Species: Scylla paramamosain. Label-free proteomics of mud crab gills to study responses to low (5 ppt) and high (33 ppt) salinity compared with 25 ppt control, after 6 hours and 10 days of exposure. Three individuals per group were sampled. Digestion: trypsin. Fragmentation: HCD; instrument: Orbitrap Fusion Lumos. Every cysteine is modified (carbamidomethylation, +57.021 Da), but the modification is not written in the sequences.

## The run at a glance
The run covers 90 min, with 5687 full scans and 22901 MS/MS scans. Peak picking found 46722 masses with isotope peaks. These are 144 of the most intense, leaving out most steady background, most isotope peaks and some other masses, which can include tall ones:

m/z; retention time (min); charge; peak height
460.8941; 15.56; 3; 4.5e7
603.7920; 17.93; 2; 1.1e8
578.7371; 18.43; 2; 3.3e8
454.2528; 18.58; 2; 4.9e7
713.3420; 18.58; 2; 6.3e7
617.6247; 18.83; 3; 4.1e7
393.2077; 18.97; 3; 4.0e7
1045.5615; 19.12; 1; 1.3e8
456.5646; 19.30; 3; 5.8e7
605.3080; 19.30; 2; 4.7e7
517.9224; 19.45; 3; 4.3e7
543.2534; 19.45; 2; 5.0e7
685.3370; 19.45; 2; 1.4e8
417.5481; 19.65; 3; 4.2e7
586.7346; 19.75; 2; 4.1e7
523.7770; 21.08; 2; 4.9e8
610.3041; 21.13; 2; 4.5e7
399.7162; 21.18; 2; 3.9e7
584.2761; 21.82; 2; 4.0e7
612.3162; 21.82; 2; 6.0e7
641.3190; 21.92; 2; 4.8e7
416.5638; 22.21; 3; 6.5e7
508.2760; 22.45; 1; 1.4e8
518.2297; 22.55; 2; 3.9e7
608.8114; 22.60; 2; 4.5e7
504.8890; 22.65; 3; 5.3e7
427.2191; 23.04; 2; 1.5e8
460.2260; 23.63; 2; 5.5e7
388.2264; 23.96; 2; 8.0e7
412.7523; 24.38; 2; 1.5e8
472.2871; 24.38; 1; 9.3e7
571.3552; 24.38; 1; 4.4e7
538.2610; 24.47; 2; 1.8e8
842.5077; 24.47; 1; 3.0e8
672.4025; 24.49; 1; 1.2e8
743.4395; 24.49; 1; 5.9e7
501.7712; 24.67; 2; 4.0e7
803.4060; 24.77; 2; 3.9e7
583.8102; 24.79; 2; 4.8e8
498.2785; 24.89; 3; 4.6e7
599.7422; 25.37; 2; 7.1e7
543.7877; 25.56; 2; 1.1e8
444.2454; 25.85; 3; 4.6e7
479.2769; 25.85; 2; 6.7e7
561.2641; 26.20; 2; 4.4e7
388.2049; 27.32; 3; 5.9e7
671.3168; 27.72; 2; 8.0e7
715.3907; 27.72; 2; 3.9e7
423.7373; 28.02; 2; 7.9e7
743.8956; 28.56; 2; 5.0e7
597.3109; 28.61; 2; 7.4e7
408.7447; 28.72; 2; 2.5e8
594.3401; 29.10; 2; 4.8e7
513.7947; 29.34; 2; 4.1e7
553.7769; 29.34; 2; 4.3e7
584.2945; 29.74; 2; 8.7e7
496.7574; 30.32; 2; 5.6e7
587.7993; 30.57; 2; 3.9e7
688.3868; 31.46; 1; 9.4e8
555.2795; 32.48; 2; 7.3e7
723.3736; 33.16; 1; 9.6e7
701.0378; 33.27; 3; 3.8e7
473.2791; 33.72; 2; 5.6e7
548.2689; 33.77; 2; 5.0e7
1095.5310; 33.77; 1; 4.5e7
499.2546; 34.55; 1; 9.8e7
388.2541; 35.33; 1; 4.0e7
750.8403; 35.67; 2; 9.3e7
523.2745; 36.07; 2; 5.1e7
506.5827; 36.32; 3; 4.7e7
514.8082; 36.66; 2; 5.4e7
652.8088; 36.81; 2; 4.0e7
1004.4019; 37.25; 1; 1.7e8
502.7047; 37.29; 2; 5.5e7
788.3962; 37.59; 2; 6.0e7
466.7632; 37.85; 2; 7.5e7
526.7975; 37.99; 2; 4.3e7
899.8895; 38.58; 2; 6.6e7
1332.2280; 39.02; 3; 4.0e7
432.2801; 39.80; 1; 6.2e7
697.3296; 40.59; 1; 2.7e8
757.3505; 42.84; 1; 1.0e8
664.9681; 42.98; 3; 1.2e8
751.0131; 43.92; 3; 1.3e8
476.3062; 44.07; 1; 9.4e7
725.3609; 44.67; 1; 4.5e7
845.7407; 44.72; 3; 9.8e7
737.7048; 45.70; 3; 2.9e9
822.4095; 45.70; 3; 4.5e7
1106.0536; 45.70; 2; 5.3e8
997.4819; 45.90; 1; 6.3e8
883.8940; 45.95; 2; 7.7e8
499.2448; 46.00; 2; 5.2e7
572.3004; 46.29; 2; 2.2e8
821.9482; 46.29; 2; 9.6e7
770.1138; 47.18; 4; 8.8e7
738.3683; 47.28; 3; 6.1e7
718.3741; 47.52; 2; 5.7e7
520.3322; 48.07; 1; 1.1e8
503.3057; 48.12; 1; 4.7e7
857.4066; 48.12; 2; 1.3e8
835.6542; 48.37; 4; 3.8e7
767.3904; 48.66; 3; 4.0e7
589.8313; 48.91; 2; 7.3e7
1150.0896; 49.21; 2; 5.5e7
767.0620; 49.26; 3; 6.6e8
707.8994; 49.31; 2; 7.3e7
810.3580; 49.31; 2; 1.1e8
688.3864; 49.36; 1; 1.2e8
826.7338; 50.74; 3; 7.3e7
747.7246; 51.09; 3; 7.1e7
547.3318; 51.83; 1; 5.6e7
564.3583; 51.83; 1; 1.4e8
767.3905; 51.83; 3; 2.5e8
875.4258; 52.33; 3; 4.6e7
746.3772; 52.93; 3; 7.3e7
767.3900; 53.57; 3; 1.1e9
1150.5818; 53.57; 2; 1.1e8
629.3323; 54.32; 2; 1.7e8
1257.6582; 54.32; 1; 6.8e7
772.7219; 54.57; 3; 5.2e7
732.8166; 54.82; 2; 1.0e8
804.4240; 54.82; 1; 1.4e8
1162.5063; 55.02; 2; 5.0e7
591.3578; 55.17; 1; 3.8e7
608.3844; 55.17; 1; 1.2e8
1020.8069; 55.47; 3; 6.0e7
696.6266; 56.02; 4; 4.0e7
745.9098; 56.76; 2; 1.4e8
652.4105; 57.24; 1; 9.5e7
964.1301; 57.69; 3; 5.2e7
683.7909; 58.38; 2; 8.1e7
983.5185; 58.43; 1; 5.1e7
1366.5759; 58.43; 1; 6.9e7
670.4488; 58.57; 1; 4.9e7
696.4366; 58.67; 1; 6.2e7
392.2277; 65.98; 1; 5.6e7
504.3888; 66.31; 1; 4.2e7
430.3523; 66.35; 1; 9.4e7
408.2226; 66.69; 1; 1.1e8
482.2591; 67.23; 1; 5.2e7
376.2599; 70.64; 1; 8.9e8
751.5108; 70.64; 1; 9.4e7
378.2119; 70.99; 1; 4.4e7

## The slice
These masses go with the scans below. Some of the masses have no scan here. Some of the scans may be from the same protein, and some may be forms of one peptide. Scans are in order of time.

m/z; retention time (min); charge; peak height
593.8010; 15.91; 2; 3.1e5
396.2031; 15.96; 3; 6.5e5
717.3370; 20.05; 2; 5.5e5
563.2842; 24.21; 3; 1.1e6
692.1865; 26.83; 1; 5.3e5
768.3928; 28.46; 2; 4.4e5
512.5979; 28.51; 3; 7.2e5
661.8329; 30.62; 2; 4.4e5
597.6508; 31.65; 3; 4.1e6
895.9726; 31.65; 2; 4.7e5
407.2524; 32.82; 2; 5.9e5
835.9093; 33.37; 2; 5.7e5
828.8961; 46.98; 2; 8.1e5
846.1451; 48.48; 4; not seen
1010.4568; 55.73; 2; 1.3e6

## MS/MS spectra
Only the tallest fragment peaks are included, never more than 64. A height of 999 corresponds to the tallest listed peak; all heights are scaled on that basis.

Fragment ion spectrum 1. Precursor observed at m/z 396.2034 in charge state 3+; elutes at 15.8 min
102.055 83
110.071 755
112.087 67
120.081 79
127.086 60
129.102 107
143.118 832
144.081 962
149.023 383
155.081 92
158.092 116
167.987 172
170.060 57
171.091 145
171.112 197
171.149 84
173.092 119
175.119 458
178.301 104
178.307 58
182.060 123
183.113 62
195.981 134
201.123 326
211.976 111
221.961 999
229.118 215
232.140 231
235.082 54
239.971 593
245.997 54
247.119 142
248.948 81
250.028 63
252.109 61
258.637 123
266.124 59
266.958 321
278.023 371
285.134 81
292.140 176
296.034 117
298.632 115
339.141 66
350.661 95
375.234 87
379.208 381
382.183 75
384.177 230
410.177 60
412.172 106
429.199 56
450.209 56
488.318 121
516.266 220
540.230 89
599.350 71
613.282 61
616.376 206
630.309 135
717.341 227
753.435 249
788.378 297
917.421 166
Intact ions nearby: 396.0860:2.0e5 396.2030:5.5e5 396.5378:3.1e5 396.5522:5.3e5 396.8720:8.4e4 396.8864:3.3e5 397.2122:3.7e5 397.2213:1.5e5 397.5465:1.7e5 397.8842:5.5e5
Candidates:
  AVVEASNHFGR 0.99
Source protein: NAD(P) transhydrogenase, mitochondrial (O3P69_012893, A0AAW0TS36)
Marked peaks:
102.055	immonium E
110.071	immonium H
112.087	immonium R-NH3
120.081	immonium F
143.118	a2
158.092	y1-NH3
171.112	b2
175.119	y1
232.140	y2
258.637	y4^2
339.141	int(SNH)
350.661	y6-NH3^2
379.208	y3
410.177	int(ASNH)
450.209	y8-H2O^2
516.266	y4
613.282	y5-NH3
630.309	y5
717.341	y6
788.378	y7
917.421	y8

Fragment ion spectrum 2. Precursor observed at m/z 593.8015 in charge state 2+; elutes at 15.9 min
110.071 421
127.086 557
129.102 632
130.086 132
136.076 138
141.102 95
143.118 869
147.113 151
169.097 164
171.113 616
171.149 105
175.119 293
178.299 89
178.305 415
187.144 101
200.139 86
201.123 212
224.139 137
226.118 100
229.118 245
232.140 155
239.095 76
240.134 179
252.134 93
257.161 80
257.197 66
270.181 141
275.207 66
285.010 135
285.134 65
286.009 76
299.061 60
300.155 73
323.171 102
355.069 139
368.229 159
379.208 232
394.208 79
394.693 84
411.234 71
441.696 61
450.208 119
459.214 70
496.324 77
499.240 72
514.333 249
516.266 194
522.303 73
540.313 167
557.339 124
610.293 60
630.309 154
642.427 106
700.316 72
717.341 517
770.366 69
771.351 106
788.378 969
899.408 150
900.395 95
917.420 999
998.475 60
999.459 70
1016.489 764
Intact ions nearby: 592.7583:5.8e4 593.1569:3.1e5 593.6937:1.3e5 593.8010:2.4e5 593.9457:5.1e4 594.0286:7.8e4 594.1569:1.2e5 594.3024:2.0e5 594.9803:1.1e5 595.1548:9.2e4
Same neutral mass as scan 1, at another charge and at about the same time. Recurring here: scan 1's y1, y2, y3, y4, y5, y6, y7 and y8.
Candidates:
  AVVEASNHFGR 0.99
Source protein: NAD(P) transhydrogenase, mitochondrial (O3P69_012893, A0AAW0TS36)
Marked peaks:
110.071	immonium H
143.118	a2
171.113	b2
175.119	y1
201.123	int(VE-CO)
229.118	int(VE)
232.140	y2
270.181	b3
285.134	int(HF)
300.155	int(VEA)
379.208	y3
394.693	y7^2
450.208	y8-H2O^2
459.214	y8^2
499.240	y4-NH3
516.266	y4
630.309	y5
700.316	y6-NH3
717.341	y6
770.366	y7-H2O
771.351	y7-NH3
788.378	y7
899.408	y8-H2O
900.395	y8-NH3
917.420	y8
998.475	y9-H2O
999.459	y9-NH3
1016.489	y9

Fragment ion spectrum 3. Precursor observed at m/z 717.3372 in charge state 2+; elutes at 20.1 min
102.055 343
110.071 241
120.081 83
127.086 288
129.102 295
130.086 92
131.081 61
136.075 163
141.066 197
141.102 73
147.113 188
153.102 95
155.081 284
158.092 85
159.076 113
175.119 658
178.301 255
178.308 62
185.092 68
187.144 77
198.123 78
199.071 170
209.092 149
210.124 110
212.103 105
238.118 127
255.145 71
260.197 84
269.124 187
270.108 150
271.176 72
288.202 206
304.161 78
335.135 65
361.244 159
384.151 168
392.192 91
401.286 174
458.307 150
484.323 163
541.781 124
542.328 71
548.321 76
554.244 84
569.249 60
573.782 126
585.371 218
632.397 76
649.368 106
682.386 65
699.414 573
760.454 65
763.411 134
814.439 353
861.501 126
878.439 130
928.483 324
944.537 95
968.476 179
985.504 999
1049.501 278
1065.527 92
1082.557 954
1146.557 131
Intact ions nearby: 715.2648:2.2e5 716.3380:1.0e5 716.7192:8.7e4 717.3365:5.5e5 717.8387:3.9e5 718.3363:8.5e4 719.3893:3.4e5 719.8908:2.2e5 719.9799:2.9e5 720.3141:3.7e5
Candidates:
  ASEPGNDNTM(+15.99)IIR 0.99
Source protein: Glucosamine 6-phosphate N-acetyltransferase (O3P69_015929, A0AAW0T8X5)
Marked peaks:
102.055	immonium E
131.081	a2
141.066	b2-H2O
158.092	y1-NH3
159.076	b2
175.119	y1
269.124	int(PGN)
270.108	b3-H2O
271.176	y2-NH3
288.202	y2
384.151	int(PGND)
401.286	y3
484.323	y4-CH4SO
541.781	y10-CH4SO^2
548.321	y4
573.782	y10^2
585.371	y5-CH4SO
649.368	y5
699.414	y6-CH4SO
763.411	y6
814.439	y7-CH4SO
878.439	y7
928.483	y8-CH4SO
985.504	y9-CH4SO
1049.501	y9
1082.557	y10-CH4SO
1146.557	y10

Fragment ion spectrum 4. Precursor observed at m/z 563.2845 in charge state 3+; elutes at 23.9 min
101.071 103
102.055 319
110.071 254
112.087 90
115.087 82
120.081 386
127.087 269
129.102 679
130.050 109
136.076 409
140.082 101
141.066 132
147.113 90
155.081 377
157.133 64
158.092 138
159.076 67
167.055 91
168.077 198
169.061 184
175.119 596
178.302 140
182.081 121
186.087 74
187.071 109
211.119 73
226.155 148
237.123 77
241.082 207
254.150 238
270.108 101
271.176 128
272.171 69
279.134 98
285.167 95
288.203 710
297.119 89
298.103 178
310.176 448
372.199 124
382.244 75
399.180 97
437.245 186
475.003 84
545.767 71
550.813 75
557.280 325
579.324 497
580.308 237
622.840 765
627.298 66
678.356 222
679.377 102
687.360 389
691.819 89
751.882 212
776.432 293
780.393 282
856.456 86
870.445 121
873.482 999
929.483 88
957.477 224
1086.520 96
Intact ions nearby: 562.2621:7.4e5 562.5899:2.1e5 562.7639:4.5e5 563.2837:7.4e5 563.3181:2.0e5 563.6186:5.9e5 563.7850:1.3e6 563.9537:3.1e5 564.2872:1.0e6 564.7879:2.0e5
Candidates:
  QGEESGARPPVYELR 0.99
Source protein: NIPSNAP domain-containing protein (O3P69_004541, A0AAW0UCF5)
Marked peaks:
101.071	a1
102.055	immonium E
112.087	immonium R-NH3
136.076	immonium Y
158.092	a2
159.076	int(GE-CO)
168.077	b2-H2O
169.061	b2-NH3
175.119	y1
186.087	b2
187.071	int(GE)
271.176	y2-NH3
285.167	int(GAR)
288.203	y2
297.119	b3-H2O
298.103	b3-NH3
372.199	int(SGAR)
399.180	b8-H2O^2
437.245	y7^2
545.767	b11-H2O^2
550.813	y9^2
557.280	p-H2O^3
579.324	y10^2
580.308	y4
622.840	y11^2
627.298	b12-H2O^2
678.356	y12-H2O^2
679.377	y5
687.360	y12^2
691.819	b13-H2O^2
751.882	y13^2
776.432	y6
780.393	y14^2
856.456	y7-NH3
873.482	y7

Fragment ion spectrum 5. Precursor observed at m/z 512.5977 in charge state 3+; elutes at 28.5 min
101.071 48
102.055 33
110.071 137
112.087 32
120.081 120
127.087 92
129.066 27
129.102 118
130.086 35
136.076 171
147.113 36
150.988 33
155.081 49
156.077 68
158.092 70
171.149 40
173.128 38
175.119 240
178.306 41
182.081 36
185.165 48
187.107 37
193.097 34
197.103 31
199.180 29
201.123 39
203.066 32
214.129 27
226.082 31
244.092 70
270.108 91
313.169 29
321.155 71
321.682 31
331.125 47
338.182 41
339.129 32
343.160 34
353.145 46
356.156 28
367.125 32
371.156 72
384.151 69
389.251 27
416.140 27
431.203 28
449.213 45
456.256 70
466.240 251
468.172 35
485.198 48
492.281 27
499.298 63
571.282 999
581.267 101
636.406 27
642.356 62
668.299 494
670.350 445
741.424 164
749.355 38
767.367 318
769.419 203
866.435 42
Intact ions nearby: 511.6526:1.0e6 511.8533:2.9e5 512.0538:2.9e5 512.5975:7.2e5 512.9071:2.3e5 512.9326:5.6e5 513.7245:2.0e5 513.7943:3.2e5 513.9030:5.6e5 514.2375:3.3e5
Candidates:
  GRLEDVVVSDQYR 0.99
Source protein: Glucosamine 6-phosphate N-acetyltransferase (O3P69_015929, A0AAW0T8X5)
Marked peaks:
101.071	immonium Q
102.055	immonium E
112.087	immonium R-NH3
136.076	immonium Y
158.092	y1-NH3
175.119	y1
187.107	int(VS)
197.103	b2-NH3
203.066	int(SD)
214.129	b2
244.092	int(DQ)
321.155	y2-NH3
331.125	int(SDQ)
338.182	y2
449.213	y3-NH3
456.256	b4
466.240	y3
571.282	b5
581.267	y4
642.356	a6
668.299	y5
670.350	b6
741.424	a7
749.355	y6-H2O
767.367	y6
769.419	b7
866.435	y7

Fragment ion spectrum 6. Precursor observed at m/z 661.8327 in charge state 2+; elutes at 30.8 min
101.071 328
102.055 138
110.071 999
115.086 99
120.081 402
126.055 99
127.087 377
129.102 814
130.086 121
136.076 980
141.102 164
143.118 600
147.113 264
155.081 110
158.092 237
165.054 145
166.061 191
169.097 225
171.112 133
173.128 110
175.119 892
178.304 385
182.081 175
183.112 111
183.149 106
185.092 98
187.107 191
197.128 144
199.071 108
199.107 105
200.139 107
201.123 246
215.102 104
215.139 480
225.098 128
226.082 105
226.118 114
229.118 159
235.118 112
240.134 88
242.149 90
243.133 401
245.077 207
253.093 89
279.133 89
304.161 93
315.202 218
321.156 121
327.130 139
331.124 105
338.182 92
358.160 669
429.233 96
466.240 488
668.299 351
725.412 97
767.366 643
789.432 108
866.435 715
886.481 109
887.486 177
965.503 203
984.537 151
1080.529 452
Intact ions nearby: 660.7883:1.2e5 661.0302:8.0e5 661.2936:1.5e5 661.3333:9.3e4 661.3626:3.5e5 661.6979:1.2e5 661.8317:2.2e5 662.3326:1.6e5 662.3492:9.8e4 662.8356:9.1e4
Compared with scan 5, the neutral mass is about 213.12 Da lighter. Recurring here: that scan's y1, y2, y3, y5, y6 and y7. Moved by the same mass: scan 5's b4 to 243.133 (b2 here), b5 to 358.160 (b3 here).
Candidates:
  LEDVVVSDQYR 0.99
Source protein: Glucosamine 6-phosphate N-acetyltransferase (O3P69_015929, A0AAW0T8X5)
Marked peaks:
101.071	immonium Q
102.055	immonium E
136.076	immonium Y
158.092	y1-NH3
169.097	int(VS-H2O)
175.119	y1
187.107	int(VS)
215.102	int(DV)
215.139	a2
243.133	b2
245.077	int(ED)
321.156	y2-NH3
331.124	int(SDQ)
338.182	y2
358.160	b3
466.240	y3
668.299	y5
767.366	y6
866.435	y7
965.503	y8
1080.529	y9

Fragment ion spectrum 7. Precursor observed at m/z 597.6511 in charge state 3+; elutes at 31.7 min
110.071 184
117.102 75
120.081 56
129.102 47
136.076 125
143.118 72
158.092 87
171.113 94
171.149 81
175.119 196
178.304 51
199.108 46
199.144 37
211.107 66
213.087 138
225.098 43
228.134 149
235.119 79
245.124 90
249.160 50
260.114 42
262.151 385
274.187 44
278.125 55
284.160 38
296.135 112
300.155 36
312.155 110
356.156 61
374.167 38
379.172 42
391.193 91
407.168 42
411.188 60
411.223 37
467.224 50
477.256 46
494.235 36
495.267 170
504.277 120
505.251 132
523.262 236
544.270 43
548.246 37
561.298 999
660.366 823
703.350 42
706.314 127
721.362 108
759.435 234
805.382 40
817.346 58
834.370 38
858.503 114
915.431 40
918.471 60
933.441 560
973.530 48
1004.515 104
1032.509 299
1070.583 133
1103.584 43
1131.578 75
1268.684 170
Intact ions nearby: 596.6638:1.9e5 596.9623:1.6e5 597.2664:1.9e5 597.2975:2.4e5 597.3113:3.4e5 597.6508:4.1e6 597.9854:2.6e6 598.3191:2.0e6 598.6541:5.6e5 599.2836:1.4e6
Candidates:
  VQASHPTPDVVVGLESR 0.99
Source protein: Adenine phosphoribosyltransferase (O3P69_006811, A0AAW0U1Y5)
Marked peaks:
110.071	immonium H
143.118	int(GL-CO)
158.092	y1-NH3
171.113	int(GL)
171.149	int(VV-CO)
175.119	y1
199.108	int(PT)
199.144	int(VV)
211.107	b2-NH3
213.087	int(PD)
225.098	int(SH)
228.134	b2
235.119	int(HP)
245.124	y2-NH3
262.151	y2
278.125	int(ASH-H2O)
296.135	int(ASH)
300.155	int(GLE)
312.155	int(PDV)
374.167	y3-NH3
391.193	y3
411.188	int(PTPD)
411.223	int(PDVV)
467.224	b9^2
495.267	a5
504.277	y4
505.251	b5-H2O
523.262	b5
544.270	y5-NH3
561.298	y5
660.366	y6
703.350	b7-H2O
721.362	b7
759.435	y7
858.503	y8
915.431	b9-H2O
933.441	b9
973.530	y9
1004.515	a10
1032.509	b10
1070.583	y10
1103.584	a11
1131.578	b11
1268.684	y12

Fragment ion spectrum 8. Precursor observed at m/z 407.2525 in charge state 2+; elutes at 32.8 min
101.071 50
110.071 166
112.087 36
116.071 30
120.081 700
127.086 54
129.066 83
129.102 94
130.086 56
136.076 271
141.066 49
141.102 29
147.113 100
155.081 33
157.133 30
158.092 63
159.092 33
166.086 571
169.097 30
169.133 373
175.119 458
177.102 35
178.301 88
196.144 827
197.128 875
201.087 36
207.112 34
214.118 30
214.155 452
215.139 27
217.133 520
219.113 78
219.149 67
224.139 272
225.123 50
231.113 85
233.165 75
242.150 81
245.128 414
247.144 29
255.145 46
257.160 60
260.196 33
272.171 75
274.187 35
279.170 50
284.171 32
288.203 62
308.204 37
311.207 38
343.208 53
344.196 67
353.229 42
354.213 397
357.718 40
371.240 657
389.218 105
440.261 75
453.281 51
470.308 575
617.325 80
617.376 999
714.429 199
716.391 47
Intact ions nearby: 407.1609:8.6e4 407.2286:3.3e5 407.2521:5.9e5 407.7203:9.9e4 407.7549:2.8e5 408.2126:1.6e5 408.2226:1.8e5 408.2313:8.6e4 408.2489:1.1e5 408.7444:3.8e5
Candidates:
  VPFVPVR 0.95
Source protein: Adenine phosphoribosyltransferase (O3P69_006811, A0AAW0U1Y5)
Marked peaks:
112.087	immonium R-NH3
120.081	immonium F
158.092	y1-NH3
169.133	a2
175.119	y1
197.128	b2
217.133	int(PF-CO)
219.149	int(FV-CO)
245.128	int(PF)
247.144	int(FV)
257.160	y2-NH3
274.187	y2
344.196	b3
353.229	y3-H2O
354.213	y3-NH3
357.718	y6^2
371.240	y3
453.281	y4-NH3
470.308	y4
617.376	y5
714.429	y6

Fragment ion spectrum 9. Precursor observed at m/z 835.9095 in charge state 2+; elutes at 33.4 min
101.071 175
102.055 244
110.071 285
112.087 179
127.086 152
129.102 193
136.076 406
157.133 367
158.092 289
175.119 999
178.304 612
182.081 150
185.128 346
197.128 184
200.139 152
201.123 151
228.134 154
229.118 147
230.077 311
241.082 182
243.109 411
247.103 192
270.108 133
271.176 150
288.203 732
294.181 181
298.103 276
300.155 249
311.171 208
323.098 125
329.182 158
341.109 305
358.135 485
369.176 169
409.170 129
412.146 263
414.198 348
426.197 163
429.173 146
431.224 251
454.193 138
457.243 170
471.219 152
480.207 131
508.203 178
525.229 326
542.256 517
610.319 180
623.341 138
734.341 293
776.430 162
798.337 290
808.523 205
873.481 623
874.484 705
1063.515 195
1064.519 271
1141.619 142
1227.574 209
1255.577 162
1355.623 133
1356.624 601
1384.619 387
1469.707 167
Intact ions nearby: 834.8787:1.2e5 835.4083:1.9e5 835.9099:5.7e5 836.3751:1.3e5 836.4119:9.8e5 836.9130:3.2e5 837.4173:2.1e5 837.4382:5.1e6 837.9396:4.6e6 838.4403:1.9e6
Compared with scan 4, this peptide measures about 17.03 Da lighter. Shared peaks include that scan's y1, y2, y6 and y7.
Candidates:
  (-17.03)-QGEESGARPPVYELR 0.90
Source protein: NIPSNAP domain-containing protein (O3P69_004541, A0AAW0UCF5)
Marked peaks:
101.071	immonium Q
102.055	immonium E
112.087	immonium R-NH3
136.076	immonium Y
158.092	y1-NH3
175.119	y1
270.108	a3
271.176	y2-NH3
288.203	y2
294.181	int(PPV)
298.103	b3
457.243	int(PPVY)
776.430	y6
798.337	b8
873.481	y7

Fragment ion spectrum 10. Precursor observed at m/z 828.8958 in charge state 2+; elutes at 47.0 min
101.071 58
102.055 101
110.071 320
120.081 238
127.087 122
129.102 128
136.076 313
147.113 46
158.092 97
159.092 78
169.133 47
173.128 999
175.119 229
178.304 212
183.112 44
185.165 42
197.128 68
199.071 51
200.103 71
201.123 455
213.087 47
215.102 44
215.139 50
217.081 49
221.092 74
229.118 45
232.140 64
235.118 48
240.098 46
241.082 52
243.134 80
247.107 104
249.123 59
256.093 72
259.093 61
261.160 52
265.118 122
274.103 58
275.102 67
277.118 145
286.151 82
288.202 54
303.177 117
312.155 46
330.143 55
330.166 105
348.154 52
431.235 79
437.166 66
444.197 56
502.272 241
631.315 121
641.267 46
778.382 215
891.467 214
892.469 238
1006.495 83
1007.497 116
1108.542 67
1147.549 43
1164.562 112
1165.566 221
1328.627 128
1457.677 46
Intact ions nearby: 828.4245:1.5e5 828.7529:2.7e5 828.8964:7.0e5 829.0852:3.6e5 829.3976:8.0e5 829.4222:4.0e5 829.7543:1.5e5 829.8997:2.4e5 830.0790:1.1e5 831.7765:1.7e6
Candidates:
  SLEYGTDIFEAQAGR 0.99
Source protein: Adenine phosphoribosyltransferase (O3P69_006811, A0AAW0U1Y5)
Marked peaks:
101.071	immonium Q
102.055	immonium E
120.081	immonium F
136.076	immonium Y
158.092	y1-NH3
173.128	a2
175.119	y1
183.112	b2-H2O
199.071	int(TD-H2O)
200.103	int(AQ)
201.123	b2
215.139	int(LE-CO)
217.081	int(TD)
221.092	int(YG)
229.118	int(DI)
232.140	y2
243.134	int(LE)
249.123	int(FE-CO)
256.093	int(GTD-H2O)
261.160	int(IF)
274.103	int(GTD)
277.118	int(FE)
286.151	y3-NH3
303.177	y3
312.155	b3-H2O
330.143	int(FEA-H2O)
330.166	b3
348.154	int(FEA)
431.235	y4
437.166	int(YGTD)
502.272	y5
631.315	y6
778.382	y7
891.467	y8
892.469	y8+i
1006.495	y9
1164.562	y11

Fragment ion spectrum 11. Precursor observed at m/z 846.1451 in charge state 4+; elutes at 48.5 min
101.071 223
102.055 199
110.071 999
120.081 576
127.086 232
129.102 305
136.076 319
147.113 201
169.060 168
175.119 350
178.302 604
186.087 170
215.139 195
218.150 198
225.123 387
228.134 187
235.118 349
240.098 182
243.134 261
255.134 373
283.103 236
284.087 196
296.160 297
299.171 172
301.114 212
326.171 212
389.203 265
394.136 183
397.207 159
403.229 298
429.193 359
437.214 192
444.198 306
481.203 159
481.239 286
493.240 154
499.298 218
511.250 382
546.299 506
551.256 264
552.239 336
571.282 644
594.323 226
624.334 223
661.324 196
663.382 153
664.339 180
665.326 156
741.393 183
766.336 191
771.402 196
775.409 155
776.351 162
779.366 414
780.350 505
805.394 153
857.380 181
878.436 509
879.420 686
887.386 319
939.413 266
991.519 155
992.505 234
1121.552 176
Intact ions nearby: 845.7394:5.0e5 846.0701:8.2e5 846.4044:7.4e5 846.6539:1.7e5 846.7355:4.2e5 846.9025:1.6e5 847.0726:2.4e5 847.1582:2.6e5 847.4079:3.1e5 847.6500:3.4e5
Candidates: unidentified

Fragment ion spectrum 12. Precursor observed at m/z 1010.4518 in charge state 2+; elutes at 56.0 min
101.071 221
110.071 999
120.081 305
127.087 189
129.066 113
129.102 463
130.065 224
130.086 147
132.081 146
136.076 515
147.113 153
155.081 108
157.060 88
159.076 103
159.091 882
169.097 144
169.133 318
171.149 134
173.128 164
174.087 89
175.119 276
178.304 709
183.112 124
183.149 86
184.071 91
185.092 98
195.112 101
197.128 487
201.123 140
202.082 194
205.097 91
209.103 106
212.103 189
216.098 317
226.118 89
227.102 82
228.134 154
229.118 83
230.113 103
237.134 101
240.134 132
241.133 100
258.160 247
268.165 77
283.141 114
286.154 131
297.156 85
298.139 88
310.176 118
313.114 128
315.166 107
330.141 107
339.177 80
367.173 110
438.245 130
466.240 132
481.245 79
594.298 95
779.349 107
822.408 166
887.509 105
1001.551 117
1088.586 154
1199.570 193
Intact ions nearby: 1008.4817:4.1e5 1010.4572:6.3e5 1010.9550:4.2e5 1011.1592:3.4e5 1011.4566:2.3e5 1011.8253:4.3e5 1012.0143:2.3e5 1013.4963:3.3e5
Candidates: no confident match

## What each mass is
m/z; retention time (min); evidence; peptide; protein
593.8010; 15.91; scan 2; AVVEASNHFGR; NAD(P) transhydrogenase, mitochondrial (A0AAW0TS36)
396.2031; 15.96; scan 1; AVVEASNHFGR; NAD(P) transhydrogenase, mitochondrial (A0AAW0TS36)
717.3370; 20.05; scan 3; ASEPGNDNTM(+15.99)IIR; Glucosamine 6-phosphate N-acetyltransferase (A0AAW0T8X5)
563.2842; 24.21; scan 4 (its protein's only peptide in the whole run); QGEESGARPPVYELR; NIPSNAP domain-containing protein (A0AAW0UCF5) (rests on one peptide)
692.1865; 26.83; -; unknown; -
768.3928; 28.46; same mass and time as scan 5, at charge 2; GRLEDVVVSDQYR; Glucosamine 6-phosphate N-acetyltransferase (A0AAW0T8X5)
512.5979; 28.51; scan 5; GRLEDVVVSDQYR; Glucosamine 6-phosphate N-acetyltransferase (A0AAW0T8X5)
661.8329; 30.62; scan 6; LEDVVVSDQYR; Glucosamine 6-phosphate N-acetyltransferase (A0AAW0T8X5)
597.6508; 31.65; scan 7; VQASHPTPDVVVGLESR; Adenine phosphoribosyltransferase (A0AAW0U1Y5)
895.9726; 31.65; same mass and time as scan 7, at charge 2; VQASHPTPDVVVGLESR; Adenine phosphoribosyltransferase (A0AAW0U1Y5)
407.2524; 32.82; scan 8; VPFVPVR; Adenine phosphoribosyltransferase (A0AAW0U1Y5)
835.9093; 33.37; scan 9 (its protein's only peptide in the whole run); (-17.03)-QGEESGARPPVYELR; NIPSNAP domain-containing protein (A0AAW0UCF5) (rests on one peptide)
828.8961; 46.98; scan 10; SLEYGTDIFEAQAGR; Adenine phosphoribosyltransferase (A0AAW0U1Y5)
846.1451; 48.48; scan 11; unknown; -
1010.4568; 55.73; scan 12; unknown; -

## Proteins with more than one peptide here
- Scans 3, 5 and 6: 3 peptides of Glucosamine 6-phosphate N-acetyltransferase (O3P69_015929, A0AAW0T8X5). These scans cover residues 112-124 and 166-178 of its 214 residues.
- Scans 7, 8 and 10: 3 peptides of Adenine phosphoribosyltransferase (O3P69_006811, A0AAW0U1Y5). These scans cover residues 76-92, 106-112 and 127-141 of its 203 residues.